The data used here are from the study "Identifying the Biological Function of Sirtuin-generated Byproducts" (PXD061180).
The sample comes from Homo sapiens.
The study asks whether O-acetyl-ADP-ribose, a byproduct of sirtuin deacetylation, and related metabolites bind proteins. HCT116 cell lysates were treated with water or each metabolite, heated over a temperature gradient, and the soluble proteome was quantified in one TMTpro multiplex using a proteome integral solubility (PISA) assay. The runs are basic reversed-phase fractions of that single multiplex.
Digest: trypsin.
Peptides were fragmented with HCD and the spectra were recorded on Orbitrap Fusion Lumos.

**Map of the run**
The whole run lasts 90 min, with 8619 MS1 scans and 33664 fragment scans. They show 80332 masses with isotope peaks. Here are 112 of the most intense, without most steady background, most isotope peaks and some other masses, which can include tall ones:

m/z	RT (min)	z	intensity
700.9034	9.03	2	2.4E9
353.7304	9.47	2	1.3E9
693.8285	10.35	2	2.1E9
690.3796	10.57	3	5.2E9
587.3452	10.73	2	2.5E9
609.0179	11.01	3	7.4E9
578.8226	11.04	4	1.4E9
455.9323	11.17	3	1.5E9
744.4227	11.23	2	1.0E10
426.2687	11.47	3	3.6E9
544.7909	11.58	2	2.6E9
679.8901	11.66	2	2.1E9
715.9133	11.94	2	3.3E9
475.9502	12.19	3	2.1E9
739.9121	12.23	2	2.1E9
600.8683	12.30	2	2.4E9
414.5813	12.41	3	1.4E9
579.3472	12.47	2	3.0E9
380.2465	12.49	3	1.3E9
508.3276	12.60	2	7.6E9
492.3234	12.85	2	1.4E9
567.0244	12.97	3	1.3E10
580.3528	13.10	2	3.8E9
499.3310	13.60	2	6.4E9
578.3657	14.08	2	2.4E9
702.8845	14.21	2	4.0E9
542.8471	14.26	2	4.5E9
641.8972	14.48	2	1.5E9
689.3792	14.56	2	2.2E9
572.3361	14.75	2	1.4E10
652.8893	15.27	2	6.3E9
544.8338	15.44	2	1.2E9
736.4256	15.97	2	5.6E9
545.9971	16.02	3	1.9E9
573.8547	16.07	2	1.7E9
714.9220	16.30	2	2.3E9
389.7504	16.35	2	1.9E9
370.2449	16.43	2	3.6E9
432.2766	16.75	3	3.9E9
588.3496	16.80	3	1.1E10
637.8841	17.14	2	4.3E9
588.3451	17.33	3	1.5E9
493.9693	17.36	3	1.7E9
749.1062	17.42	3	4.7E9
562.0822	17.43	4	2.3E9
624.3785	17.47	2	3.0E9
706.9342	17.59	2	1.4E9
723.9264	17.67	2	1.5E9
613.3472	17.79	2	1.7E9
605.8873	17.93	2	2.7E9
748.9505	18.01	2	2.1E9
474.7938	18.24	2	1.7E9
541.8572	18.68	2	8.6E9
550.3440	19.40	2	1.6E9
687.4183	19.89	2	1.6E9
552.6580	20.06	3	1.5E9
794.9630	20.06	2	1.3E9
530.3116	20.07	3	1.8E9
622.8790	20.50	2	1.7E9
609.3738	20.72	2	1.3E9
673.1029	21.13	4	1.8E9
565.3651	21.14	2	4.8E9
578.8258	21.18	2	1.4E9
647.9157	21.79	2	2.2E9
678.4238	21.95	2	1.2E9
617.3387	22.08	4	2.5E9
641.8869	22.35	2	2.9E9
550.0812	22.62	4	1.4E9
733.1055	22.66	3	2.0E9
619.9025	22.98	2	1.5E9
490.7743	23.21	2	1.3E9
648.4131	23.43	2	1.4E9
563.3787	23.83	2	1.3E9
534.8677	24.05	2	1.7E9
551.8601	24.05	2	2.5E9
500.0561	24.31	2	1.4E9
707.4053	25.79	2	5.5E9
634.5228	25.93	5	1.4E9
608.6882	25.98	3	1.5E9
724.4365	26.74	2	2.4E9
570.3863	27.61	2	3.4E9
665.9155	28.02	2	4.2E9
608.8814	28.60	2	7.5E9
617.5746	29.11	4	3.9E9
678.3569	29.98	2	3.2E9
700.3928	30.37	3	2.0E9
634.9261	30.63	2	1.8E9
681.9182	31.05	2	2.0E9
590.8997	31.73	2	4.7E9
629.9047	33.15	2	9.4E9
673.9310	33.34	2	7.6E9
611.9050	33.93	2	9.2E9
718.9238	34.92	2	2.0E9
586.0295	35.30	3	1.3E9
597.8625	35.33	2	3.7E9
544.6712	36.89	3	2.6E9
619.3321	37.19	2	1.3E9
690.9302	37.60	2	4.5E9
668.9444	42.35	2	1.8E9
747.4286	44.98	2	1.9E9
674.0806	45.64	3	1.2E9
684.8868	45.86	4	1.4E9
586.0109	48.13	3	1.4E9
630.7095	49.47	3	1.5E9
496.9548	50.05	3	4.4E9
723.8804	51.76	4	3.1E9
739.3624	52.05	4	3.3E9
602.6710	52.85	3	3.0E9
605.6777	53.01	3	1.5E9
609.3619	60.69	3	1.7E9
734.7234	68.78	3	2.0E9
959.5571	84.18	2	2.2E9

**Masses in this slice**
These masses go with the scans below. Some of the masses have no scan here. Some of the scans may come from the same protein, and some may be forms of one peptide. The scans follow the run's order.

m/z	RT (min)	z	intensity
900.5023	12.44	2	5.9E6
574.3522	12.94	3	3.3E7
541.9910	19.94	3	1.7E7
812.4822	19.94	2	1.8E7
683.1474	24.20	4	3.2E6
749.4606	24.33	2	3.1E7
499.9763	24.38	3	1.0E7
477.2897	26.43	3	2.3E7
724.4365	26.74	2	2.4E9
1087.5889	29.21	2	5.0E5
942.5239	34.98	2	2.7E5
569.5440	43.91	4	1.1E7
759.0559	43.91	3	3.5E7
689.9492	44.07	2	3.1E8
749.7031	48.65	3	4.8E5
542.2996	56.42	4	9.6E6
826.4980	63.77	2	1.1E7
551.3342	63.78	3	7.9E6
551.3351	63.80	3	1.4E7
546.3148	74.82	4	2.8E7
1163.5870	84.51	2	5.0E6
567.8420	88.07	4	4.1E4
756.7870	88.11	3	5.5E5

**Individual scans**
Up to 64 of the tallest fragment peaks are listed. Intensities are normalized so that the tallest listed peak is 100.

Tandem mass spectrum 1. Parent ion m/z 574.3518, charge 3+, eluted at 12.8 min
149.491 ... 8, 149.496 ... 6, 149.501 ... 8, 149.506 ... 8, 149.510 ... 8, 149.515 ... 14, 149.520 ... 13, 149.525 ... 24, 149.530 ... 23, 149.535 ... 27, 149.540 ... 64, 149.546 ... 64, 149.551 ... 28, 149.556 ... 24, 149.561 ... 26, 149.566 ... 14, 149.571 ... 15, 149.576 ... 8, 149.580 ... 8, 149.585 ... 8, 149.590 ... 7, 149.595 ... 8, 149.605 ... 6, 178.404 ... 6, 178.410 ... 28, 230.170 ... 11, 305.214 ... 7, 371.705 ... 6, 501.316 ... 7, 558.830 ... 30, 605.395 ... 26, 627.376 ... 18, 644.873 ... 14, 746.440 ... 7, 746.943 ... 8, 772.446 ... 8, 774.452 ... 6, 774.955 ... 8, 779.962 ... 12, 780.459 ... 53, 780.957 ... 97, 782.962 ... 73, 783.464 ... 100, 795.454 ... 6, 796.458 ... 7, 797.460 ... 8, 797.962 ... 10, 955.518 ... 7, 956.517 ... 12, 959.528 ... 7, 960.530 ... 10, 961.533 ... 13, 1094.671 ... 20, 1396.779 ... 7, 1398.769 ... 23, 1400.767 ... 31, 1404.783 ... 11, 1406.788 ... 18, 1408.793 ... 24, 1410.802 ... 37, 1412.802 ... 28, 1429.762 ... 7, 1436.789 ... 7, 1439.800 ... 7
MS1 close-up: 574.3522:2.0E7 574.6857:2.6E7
Labelled peaks: nothing assigned
Suggested sequence: not identified

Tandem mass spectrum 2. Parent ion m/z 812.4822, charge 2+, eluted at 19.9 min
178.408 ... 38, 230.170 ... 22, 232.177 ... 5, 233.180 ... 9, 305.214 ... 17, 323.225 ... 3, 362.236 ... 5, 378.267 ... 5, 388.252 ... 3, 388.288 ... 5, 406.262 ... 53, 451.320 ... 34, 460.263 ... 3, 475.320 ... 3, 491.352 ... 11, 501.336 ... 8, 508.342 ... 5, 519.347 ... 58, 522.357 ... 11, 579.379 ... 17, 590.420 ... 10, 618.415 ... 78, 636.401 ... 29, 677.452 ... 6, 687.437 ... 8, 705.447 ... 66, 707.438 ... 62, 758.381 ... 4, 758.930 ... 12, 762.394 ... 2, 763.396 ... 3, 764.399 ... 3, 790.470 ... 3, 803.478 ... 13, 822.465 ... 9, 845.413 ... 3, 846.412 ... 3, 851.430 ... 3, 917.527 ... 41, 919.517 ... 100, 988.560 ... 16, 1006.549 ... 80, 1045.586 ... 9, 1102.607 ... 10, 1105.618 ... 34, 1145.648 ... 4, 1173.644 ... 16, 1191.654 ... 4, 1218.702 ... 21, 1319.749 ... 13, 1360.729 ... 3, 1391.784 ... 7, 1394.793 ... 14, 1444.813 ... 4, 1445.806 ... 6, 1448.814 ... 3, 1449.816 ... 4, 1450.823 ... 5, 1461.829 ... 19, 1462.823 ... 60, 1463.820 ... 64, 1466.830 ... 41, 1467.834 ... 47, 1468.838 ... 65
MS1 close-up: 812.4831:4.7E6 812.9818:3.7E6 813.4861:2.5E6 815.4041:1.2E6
Labelled peaks: y1 +K(+304.21) (451.320); y2 +A (522.357); y3 +G (579.379); y4 +G (636.401); y5 +A (707.438); y6 +D (822.465); y7 +P (919.517); y7 2+ (460.263); y8 +S (1006.549); y9 +V (1105.618); y10 +I (1218.702); b1 +(+304.21)-T (406.262); b2 +I (519.347); b3 +V (618.415); b4 +S (705.447); b6 +PD (917.527); b7 +A (988.560); b8 +G (1045.586); b9 +G (1102.607); b10 +A (1173.644); b2-H2O (501.336); b4-H2O (687.437); a1 (378.267); a2 (491.352); a3 (590.420); a4 (677.452); a10 (1145.648); precursor-H2O 2+ (803.478); tag ion (305.214)
Suggested sequence: (+304.21)-TIVSPDAGGAK(+304.21) (0.99)

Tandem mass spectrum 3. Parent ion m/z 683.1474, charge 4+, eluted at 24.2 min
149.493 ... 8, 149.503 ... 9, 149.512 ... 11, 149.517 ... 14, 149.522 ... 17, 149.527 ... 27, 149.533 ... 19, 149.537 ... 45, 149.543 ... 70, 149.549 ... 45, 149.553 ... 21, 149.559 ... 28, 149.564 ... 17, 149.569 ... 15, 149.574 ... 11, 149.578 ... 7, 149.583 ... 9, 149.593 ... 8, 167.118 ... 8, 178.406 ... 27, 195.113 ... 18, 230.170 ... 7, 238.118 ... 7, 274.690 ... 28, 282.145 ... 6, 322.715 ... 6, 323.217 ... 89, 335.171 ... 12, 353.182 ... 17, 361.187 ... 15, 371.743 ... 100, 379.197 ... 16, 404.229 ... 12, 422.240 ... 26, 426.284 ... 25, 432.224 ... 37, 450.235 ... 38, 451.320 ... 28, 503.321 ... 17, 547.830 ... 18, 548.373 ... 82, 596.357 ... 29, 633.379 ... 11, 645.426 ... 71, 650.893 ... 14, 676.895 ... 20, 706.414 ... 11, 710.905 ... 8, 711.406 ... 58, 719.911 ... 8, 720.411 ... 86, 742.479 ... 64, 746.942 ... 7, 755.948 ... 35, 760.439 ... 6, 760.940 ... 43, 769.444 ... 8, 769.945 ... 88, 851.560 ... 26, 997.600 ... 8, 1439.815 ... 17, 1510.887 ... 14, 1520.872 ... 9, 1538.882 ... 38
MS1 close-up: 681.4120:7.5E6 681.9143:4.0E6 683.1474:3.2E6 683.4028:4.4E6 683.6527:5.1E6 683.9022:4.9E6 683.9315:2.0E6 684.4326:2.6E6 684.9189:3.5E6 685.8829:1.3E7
Labelled peaks: y1 +K(+304.21) (451.320); y2 +P (548.373); y2 2+ (274.690); y3 +P (645.426); y3 2+ (323.217); y4 +P (742.479); y4 2+ (371.743); y7 +PSA (997.600); y8 2+ +P (547.830); y9 2+ +P (596.357); b2 +(+304.21)-NK(+304.21) (851.560); b2 2+ (426.284); b4 2+ +PG (503.321); b6 2+ +PY (633.379); b7 2+ +S (676.895); b8 +S (1439.815); b8 2+ (720.411); b9 +V (1538.882); b9 2+ (769.945); b8-H2O 2+ (711.406); b9-H2O (1520.872); b9-H2O 2+ (760.940); a9 (1510.887); PP-CO internal (167.118); PP internal (195.113); PPS internal (282.145); PPSA internal (353.182); PPPS internal (379.197); PPPSA internal (450.235)
Suggested sequence: (+304.21)-NK(+304.21)PGPYSSVPPPSAPPPK(+304.21) (0.90)

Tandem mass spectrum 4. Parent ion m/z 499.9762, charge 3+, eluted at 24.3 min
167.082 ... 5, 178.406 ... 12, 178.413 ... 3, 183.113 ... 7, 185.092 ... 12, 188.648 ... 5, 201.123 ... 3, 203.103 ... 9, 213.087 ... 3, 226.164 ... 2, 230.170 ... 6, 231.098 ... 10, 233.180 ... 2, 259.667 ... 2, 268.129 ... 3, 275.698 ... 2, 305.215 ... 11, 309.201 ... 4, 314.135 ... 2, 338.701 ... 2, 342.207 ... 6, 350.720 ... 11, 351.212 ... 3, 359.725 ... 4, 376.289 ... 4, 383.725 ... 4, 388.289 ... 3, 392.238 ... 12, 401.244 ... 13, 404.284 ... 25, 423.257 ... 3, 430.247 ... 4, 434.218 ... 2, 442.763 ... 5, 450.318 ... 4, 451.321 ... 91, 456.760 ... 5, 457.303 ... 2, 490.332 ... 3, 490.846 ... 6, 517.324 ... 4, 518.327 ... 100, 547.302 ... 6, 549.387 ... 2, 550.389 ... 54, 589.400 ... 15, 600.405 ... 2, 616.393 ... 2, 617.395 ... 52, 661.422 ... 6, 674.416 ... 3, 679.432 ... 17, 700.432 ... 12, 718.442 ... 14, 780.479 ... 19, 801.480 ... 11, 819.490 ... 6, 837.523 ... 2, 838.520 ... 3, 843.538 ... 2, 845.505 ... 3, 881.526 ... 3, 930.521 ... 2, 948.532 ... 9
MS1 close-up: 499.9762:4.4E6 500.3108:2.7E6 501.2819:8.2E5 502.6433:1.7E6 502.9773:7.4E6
Labelled peaks: y1 +K(+304.21) (451.321); y1 2+ (226.164); y2 +V (550.389); y2 2+ (275.698); y3 +E (679.432); y4 +T (780.479); y5 +T (881.526); b1 +(+304.21)-V (404.284); b2 +N (518.327); b3 +V (617.395); b4 +T (718.442); b5 +T (819.490); b6 +E (948.532); y3-H2O (661.422); b4-H2O (700.432); b5-H2O (801.480); b6-H2O (930.521); a1 (376.289); a2 (490.332); a3 (589.400); VT-H2O internal (183.113); TT-H2O internal (185.092); VT internal (201.123); TT internal (203.103); TE-H2O internal (213.087); TE internal (231.098); tag ion (305.215)
Suggested sequence: (+304.21)-VNVTTEVK(+304.21) (0.99)

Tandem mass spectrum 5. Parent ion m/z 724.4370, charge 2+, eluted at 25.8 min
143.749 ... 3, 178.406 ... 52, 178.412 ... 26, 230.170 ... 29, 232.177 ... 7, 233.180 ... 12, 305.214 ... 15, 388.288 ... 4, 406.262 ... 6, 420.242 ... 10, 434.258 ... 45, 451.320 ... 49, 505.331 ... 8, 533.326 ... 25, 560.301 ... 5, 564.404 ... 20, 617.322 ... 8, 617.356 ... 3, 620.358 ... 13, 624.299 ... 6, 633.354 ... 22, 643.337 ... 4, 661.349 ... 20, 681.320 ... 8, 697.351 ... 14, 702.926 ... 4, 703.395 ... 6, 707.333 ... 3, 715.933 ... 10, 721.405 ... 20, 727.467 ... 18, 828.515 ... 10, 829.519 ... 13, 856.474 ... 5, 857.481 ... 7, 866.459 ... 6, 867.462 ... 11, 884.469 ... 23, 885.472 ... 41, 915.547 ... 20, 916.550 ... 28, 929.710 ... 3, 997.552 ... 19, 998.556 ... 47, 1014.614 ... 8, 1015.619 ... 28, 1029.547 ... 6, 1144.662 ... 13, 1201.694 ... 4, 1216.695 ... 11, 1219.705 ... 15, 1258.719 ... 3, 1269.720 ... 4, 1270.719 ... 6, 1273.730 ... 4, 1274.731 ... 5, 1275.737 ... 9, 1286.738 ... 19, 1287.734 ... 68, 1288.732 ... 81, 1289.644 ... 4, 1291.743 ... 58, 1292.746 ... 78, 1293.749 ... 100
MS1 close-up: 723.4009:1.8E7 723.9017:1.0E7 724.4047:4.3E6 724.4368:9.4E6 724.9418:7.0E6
Labelled peaks: y1 +K(+304.21) (451.320); y2 +I (564.404); y3 +Y (727.467); y4 +T (828.515); y5 +S (915.547); y6 +V (1014.614); b1 +(+304.21)-E (434.258); b2 +V (533.326); b3 +S (620.358); b4 +T (721.405); b5 +Y (884.469); b6 +I (997.552); b4-H2O (703.395); b5-H2O (866.459); a1 (406.262); a2 (505.331); a5 (856.474); tag ion (305.214)
Suggested sequence: (+304.21)-EVSTYIK(+304.21) (0.99)

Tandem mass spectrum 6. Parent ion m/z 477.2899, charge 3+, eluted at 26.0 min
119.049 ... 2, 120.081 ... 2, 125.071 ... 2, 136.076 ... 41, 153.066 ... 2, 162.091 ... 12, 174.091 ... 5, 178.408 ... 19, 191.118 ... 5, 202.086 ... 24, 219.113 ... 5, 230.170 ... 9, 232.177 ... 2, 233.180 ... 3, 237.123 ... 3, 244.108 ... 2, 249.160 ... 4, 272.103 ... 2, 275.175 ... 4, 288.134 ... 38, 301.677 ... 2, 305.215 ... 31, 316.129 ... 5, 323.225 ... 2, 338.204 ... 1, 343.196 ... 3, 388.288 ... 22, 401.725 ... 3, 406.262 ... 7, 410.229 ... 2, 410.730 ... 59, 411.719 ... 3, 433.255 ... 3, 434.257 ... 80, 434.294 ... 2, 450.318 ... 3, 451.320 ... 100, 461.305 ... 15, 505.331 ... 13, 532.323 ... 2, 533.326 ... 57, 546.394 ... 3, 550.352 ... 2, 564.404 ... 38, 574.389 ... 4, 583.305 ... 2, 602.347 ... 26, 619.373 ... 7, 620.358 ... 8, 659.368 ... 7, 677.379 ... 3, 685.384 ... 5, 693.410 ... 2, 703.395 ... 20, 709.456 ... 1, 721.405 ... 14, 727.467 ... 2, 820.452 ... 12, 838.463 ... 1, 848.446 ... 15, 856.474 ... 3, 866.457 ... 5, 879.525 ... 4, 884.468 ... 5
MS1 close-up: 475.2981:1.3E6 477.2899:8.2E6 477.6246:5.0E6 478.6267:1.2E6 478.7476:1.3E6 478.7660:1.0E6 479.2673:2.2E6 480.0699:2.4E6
Labelled peaks: nothing assigned
Suggested sequence: no peptide assigned

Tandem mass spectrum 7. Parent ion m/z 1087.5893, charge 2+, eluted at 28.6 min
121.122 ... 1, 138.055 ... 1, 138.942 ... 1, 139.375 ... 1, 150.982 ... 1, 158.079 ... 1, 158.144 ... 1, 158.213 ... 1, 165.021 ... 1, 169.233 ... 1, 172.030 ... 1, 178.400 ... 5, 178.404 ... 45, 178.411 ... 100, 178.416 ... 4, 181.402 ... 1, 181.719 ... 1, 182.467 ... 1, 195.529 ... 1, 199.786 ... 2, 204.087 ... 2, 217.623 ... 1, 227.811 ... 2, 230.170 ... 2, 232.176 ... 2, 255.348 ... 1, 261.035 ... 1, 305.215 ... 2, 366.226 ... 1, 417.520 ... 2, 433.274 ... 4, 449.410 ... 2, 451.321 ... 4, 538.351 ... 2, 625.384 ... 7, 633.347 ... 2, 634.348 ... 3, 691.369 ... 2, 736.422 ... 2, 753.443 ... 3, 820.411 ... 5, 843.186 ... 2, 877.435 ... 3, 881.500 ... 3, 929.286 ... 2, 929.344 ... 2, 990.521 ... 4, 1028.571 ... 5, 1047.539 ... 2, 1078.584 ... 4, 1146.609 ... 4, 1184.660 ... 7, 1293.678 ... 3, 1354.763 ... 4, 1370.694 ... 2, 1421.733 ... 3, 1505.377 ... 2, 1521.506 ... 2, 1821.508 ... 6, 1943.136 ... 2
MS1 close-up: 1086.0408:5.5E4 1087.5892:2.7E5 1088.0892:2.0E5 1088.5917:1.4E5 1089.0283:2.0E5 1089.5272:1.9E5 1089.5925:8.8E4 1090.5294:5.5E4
Labelled peaks: y1 +K(+304.21) (451.321); y2 +S (538.351); y3 +S (625.384); y4 +Q (753.443); y5 +Q (881.500); y6 +F (1028.571); y8 +GV (1184.660); y10 +GI (1354.763); b1 +(+304.21)-Q (433.274); b3 +SN (634.348); b4 +G (691.369); b5 +E (820.411); b6 +G (877.435); b7 +I (990.521); b8 +G (1047.539); b9 +V (1146.609); b10 +F (1293.678); b11 +Q (1421.733); y4-NH3 (736.422); precursor-H2O 2+ (1078.584); tag ion (305.215)
Suggested sequence: (+304.21)-QSNGEGIGVFQQSSK(+304.21) (0.99)

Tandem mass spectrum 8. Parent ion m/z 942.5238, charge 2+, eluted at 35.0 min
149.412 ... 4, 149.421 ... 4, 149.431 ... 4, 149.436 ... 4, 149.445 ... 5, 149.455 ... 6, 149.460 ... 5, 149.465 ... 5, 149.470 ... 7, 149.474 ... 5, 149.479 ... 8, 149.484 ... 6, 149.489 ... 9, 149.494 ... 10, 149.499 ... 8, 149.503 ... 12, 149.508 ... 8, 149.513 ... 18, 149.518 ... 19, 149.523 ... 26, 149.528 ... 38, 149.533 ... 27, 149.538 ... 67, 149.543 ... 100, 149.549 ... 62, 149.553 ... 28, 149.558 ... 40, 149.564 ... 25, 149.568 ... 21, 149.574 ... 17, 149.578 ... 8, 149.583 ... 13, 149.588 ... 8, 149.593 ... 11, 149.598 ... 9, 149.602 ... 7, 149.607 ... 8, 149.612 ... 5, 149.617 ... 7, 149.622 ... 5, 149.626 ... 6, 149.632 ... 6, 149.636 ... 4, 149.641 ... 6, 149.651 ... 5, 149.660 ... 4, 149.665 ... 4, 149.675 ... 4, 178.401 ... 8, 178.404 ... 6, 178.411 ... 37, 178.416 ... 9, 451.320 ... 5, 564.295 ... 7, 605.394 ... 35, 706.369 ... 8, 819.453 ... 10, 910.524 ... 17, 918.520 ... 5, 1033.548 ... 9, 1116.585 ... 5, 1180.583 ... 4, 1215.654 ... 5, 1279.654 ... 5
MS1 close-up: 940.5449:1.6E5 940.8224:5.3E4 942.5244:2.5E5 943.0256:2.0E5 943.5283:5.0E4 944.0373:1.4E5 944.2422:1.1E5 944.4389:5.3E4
Labelled peaks: y1 +K(+304.21) (451.320); y3 +PG (605.394); b3 +(+304.21)-SGD (564.295); b5 +AA (706.369); b6 +I (819.453); b7 +V (918.520); b8 +D (1033.548); b9 +M(+15.99) (1180.583); b10 +V (1279.654); b9-CH4SO (1116.585); b10-CH4SO (1215.654); precursor-CH4SO 2+ (910.524)
Suggested sequence: (+304.21)-SGDAAIVDM(+15.99)VPGK(+304.21) (0.80)

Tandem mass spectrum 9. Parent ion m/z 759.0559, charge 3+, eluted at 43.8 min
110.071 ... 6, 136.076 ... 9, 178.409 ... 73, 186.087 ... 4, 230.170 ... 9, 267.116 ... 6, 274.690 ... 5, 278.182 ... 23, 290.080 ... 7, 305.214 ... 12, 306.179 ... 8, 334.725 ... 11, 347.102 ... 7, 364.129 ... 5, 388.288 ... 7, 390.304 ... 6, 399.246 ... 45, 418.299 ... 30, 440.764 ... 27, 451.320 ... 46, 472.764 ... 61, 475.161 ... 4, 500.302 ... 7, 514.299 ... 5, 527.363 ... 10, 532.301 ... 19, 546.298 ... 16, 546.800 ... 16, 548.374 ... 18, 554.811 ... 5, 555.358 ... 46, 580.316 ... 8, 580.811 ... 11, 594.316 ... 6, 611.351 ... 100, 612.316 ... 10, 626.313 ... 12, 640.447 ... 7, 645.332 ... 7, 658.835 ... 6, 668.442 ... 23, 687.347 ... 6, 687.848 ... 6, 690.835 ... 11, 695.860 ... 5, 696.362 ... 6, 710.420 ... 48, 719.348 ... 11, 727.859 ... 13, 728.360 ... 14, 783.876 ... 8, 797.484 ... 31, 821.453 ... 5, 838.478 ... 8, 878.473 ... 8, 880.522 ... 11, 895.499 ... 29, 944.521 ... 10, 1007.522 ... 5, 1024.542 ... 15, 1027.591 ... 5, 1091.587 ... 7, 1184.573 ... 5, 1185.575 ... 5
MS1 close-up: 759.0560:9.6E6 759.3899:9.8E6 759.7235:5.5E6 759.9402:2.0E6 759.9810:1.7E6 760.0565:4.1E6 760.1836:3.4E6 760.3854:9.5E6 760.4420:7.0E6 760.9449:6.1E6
Labelled peaks: y1 +K(+304.21) (451.320); y2 +C(+57.02) (611.351); y2 2+ (306.179); y3 +V (710.420); y4 +Q (838.478); y5 +G (895.499); y6 +E (1024.542); y7 +C(+57.02) (1184.573); b1 +(+304.21)-L (418.299); b2 +H (555.358); b2 2+ (278.182); b3 +L (668.442); b3 2+ (334.725); b4 +E (797.484); b4 2+ (399.246); b5 +M(+15.99) (944.521); b5 2+ (472.764); b6 +F (1091.587); b6 2+ (546.298); b7 2+ +C(+57.02) (626.313); b8 2+ +E (690.835); b9 2+ +G (719.348); y4-NH3 (821.453); y5-NH3 (878.473); y6-NH3 (1007.522); b5-CH4SO (880.522); b6-CH4SO (1027.591); a1 (390.304); a2 (527.363); a3 (640.447); GQ internal (186.087); C(+57.02)E internal (290.080); C(+57.02)EG internal (347.102); C(+57.02)EGQ internal (475.161); immonium H (110.071); tag ion (305.214); b6 2+ isotope (546.800); y7 isotope (1185.575)
Suggested sequence: (+304.21)-LHLEM(+15.99)FC(+57.02)EGQVC(+57.02)K(+304.21) (0.99)

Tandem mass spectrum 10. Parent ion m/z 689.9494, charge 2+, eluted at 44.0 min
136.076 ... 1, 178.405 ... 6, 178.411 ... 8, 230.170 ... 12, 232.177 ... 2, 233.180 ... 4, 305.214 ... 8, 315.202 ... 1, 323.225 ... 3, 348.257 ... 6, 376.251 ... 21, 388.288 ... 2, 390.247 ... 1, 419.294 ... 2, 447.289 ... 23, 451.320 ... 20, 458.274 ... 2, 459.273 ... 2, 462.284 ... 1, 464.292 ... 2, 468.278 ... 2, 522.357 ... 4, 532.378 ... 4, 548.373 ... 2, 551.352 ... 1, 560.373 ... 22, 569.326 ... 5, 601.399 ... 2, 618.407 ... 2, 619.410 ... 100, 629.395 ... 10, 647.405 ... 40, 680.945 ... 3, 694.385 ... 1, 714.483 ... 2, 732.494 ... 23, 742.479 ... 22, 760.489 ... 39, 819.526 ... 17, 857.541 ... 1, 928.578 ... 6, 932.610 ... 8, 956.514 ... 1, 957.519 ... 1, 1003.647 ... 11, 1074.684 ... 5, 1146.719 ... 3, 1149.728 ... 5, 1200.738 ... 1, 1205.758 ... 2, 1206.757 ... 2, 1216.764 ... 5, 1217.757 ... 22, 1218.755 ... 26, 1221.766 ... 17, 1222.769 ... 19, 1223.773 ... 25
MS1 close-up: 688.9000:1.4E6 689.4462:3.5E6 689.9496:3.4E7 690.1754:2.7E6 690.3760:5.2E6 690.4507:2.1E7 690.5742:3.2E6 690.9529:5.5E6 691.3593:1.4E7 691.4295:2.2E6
Labelled peaks: y1 +K(+304.21) (451.320); y2 +A (522.357); y3 +P (619.410); y4 +L (732.494); y5 +S (819.526); y6 +L (932.610); y7 +A (1003.647); b1 +(+304.21)-A (376.251); b2 +A (447.289); b3 +L (560.373); b4 +S (647.405); b5 +L (760.489); b6 +P (857.541); b7 +A (928.578); y3-H2O (601.399); y4-H2O (714.483); b4-H2O (629.395); b5-H2O (742.479); a1 (348.257); a2 (419.294); a3 (532.378); precursor-H2O 2+ (680.945); tag ion (305.214)
Suggested sequence: (+304.21)-AALSLPAK(+304.21) (0.99)

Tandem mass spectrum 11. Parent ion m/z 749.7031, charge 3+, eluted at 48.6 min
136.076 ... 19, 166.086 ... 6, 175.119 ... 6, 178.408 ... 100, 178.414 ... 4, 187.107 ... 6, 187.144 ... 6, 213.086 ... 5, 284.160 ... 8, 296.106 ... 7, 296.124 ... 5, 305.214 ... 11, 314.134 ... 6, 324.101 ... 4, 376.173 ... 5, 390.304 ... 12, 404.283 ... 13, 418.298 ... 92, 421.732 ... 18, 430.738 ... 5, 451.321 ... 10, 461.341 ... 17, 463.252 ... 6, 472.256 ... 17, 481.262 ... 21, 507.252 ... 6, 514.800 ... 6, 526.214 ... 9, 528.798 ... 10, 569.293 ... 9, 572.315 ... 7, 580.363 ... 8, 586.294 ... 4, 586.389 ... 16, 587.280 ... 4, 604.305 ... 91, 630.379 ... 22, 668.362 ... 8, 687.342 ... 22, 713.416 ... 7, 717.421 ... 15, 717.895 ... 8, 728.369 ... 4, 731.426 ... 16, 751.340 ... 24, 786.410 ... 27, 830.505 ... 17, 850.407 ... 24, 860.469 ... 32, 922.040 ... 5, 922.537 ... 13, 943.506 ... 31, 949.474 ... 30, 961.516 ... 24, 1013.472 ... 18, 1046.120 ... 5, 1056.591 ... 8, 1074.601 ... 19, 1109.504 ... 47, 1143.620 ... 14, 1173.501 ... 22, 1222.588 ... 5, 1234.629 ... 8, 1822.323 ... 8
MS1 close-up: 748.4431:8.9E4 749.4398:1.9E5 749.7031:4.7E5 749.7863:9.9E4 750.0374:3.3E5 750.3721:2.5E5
Labelled peaks: y1 +R (175.119); y5 (507.252); y6 +P (604.305); y7 +M(+15.99) (751.340); y7 2+ (376.173); y8 +V (850.407); y9 +Y (1013.472); y10 +C(+57.02) (1173.501); b1 +(+304.21)-I (418.298); b3 +PD (630.379); b4 +T (731.426); b5 +E (860.469); b6 +T (961.516); b7 +L (1074.601); b8 +C(+57.02) (1234.629); y6-H2O (586.294); y6-NH3 (587.280); y7-CH4SO (687.342); y8-CH4SO (786.410); y9-CH4SO (949.474); y10-CH4SO (1109.504); y11-CH4SO (1222.588); b4-H2O (713.416); b6-H2O (943.506); b7-H2O (1056.591); a1 (390.304); precursor-CH4SO 3+ (728.369); PD internal (213.086); C(+57.02)Y-CO internal (296.106); PDT-H2O internal (296.124); PDT internal (314.134); C(+57.02)Y internal (324.101); immonium Y (136.076); tag ion (305.214)
Suggested sequence: (+304.21)-IPDTETLC(+57.02)YVM(+15.99)PSSSAR (0.99)

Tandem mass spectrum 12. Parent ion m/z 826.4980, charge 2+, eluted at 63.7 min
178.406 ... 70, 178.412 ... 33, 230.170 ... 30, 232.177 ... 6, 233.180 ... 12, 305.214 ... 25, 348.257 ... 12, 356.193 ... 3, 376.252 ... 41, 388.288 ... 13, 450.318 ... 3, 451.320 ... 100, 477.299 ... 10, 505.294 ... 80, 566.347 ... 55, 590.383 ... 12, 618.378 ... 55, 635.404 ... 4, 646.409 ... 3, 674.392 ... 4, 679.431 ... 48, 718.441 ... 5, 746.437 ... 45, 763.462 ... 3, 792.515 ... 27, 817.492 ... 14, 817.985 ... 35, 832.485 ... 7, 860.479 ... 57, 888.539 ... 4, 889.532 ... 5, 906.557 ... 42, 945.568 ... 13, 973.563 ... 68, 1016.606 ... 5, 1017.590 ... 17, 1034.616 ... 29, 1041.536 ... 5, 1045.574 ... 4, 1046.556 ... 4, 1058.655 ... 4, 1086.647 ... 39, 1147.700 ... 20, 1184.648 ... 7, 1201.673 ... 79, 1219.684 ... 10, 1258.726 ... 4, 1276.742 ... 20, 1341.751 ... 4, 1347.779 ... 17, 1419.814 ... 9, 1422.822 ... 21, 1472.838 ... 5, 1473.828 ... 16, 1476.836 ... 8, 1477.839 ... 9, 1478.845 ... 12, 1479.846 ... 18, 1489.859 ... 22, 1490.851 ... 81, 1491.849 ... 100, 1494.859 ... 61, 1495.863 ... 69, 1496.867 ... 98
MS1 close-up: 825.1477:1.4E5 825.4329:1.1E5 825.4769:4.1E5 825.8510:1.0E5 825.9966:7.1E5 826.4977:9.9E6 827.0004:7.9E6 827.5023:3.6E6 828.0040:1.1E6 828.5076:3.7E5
Labelled peaks: y1 +K(+304.21) (451.320); y2 +D (566.347); y3 +L (679.431); y4 +L (792.515); y5 +N (906.557); y6 +Q (1034.616); y7 +I (1147.700); y8 +E (1276.742); b1 +(+304.21)-A (376.252); b2 +E (505.294); b3 +I (618.378); b4 +Q (746.437); b5 +N (860.479); b6 +L (973.563); b7 +L (1086.647); b8 +D (1201.673); y5-H2O (888.539); y5-NH3 (889.532); y6-H2O (1016.606); y6-NH3 (1017.590); y8-H2O (1258.726); b8-NH3 (1184.648); a1 (348.257); a2 (477.299); a3 (590.383); a4 (718.441); a5 (832.485); a6 (945.568); a7 (1058.655); precursor-H2O 2+ (817.492); precursor-NH3 2+ (817.985); IQN internal (356.193); tag ion (305.214)
Suggested sequence: (+304.21)-AEIQNLLDK(+304.21) (0.99)

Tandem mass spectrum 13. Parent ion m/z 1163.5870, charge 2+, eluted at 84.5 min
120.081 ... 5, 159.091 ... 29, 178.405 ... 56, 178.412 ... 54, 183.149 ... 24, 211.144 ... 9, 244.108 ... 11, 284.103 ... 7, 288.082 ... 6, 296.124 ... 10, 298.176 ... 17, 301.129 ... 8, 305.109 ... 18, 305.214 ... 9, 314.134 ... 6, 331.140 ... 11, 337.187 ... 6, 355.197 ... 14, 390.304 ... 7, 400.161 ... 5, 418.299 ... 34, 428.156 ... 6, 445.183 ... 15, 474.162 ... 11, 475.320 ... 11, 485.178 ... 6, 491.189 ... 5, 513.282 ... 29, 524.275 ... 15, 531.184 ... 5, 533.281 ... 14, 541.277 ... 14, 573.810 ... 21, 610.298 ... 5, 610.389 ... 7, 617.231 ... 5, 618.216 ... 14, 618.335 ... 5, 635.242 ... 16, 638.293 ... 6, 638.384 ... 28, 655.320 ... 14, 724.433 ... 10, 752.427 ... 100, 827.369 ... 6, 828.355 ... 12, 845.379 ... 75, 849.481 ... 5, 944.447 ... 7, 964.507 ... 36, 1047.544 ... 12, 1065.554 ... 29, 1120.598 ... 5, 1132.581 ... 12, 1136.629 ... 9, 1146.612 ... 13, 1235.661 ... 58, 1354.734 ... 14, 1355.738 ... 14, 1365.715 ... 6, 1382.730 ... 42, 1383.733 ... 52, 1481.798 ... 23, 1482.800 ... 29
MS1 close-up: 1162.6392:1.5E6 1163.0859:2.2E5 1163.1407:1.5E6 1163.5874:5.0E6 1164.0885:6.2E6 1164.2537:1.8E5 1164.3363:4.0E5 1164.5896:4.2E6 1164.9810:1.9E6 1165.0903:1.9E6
Labelled peaks: y3 +NGD (305.109); y4 +W (491.189); y6 +SG (635.242); y8 +PI (845.379); y9 +V (944.447); b1 +(+304.21)-I (418.299); b2 +G (475.320); b3 +Y (638.384); b4 +N (752.427); b5 +P (849.481); b6 +D (964.507); b7 +T (1065.554); b9 +VA (1235.661); b10 +F (1382.730); b11 +V (1481.798); y3-NH3 (288.082); y4-NH3 (474.162); y5-NH3 (531.184); y6-H2O (617.231); y6-NH3 (618.216); y8-H2O (827.369); y8-NH3 (828.355); b7-H2O (1047.544); b8-H2O (1146.612); a1 (390.304); a3 (610.389); a4 (724.433); a10 (1354.734); PI-CO internal (183.149); PI internal (211.144); GW internal (244.108); PDT-H2O internal (296.124); PIS internal (298.176); WN internal (301.129); PDT internal (314.134); SGW internal (331.140); PISG internal (355.197); SGWN internal (445.183); PISGW internal (541.277); PISGWN internal (655.320); immonium F (120.081); immonium W (159.091); tag ion (305.214); a10 isotope (1355.738); b10 isotope (1383.733); b11 isotope (1482.800)
Suggested sequence: (+304.21)-IGYNPDTVAFVPISGWNGD (0.99)

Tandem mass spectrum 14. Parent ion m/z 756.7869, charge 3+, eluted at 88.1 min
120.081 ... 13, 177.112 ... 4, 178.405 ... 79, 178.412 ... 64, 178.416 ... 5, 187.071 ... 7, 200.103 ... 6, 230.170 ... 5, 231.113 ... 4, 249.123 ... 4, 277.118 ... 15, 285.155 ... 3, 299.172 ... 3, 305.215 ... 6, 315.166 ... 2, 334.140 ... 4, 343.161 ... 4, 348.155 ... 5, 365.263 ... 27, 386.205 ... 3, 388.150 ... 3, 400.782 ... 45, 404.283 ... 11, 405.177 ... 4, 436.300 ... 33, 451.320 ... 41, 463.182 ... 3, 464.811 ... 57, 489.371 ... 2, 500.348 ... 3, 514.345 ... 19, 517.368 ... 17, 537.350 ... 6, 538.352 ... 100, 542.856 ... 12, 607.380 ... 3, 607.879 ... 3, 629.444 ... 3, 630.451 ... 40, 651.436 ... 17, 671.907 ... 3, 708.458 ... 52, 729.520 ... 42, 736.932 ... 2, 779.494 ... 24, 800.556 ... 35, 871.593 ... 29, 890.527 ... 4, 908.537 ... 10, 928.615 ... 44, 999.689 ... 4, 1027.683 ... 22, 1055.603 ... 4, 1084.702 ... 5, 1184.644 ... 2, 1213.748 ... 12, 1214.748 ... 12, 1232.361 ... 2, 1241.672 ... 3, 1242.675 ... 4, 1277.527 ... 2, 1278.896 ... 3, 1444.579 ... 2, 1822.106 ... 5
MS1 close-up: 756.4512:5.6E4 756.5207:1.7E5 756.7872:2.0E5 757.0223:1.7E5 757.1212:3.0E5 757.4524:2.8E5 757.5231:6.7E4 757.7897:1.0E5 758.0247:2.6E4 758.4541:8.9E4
Labelled peaks: y1 +K(+304.21) (451.320); y2 +S (538.352); y3 +I (651.436); y4 +G (708.458); y5 +A (779.494); y6 +E (908.537); y7 +F (1055.603); y8 +E (1184.644); y9 +G (1241.672); b1 +(+304.21)-V (404.283); b2 +L (517.368); b3 +I (630.451); b4 +V (729.520); b5 +A (800.556); b6 +A (871.593); b7 +G (928.615); b8 +V (1027.683); b9 +G (1084.702); b10 +E (1213.748); y6-H2O (890.527); a2 (489.371); a8 (999.689); GE internal (187.071); AAG internal (200.103); EF-CO internal (249.123); EF internal (277.118); AGVG internal (285.155); VAAG internal (299.172); GEF internal (334.140); GVGE internal (343.161); FEA internal (348.155); FEAG internal (405.177); GEFE internal (463.182); immonium F (120.081); tag ion (305.215); b10 isotope (1214.748); y9 isotope (1242.675)
Suggested sequence: (+304.21)-VLIVAAGVGEFEAGISK(+304.21) (0.99)

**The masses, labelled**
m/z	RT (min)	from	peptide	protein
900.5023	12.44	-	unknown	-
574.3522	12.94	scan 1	unknown	-
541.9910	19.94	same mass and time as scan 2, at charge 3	(+304.21)-TIVSPDAGGAK(+304.21)	PRPS1
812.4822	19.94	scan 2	(+304.21)-TIVSPDAGGAK(+304.21)	PRPS1
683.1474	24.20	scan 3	(+304.21)-NK(+304.21)PGPYSSVPPPSAPPPK(+304.21)	NOLC1
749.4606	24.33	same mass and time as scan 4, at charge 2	(+304.21)-VNVTTEVK(+304.21)	EEF1A1 (or a close relative)
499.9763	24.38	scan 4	(+304.21)-VNVTTEVK(+304.21)	EEF1A1 (or a close relative)
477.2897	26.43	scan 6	unknown	-
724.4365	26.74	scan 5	(+304.21)-EVSTYIK(+304.21)	EEF1A1 (or a close relative)
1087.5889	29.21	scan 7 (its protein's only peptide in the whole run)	(+304.21)-QSNGEGIGVFQQSSK(+304.21)	SLC15A4 (rests on one peptide)
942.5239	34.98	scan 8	(+304.21)-SGDAAIVDM(+15.99)VPGK(+304.21) (uncertain)	EEF1A1 (or a close relative), if the peptide is right
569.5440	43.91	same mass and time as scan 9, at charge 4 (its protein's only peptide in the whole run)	(+304.21)-LHLEM(+15.99)FC(+57.02)EGQVC(+57.02)K(+304.21)	RBP7 (rests on one peptide)
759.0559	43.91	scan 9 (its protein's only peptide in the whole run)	(+304.21)-LHLEM(+15.99)FC(+57.02)EGQVC(+57.02)K(+304.21)	RBP7 (rests on one peptide)
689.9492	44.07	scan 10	(+304.21)-AALSLPAK(+304.21)	NOLC1
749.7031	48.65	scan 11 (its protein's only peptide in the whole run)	(+304.21)-IPDTETLC(+57.02)YVM(+15.99)PSSSAR	TDG (rests on one peptide)
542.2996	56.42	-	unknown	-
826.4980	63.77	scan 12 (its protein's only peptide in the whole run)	(+304.21)-AEIQNLLDK(+304.21)	CCDC186 (rests on one peptide)
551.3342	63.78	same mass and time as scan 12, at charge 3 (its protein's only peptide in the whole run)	(+304.21)-AEIQNLLDK(+304.21)	CCDC186 (rests on one peptide)
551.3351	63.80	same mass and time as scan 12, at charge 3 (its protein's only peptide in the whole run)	(+304.21)-AEIQNLLDK(+304.21)	CCDC186 (rests on one peptide)
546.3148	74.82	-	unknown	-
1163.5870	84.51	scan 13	(+304.21)-IGYNPDTVAFVPISGWNGD	EEF1A1 (or a close relative)
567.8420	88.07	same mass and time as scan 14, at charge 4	(+304.21)-VLIVAAGVGEFEAGISK(+304.21)	EEF1A1 (or a close relative)
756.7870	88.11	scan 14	(+304.21)-VLIVAAGVGEFEAGISK(+304.21)	EEF1A1 (or a close relative)

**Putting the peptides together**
- Scans 3 and 10: 2 peptides of Nucleolar and coiled-body phosphoprotein 1 (NOLC1, Q14978). These scans cover residues 284-301 and 453-460 of its 699 residues.
- Scans 4, 5, 13 and 14: 4 peptides of Elongation factor 1-alpha 1 (EEF1A1, P68104). These scans cover residues 113-129, 173-179, 181-199 and 283-290 of its 462 residues. Each could also come from a close relative. Scan 8 may belong here too.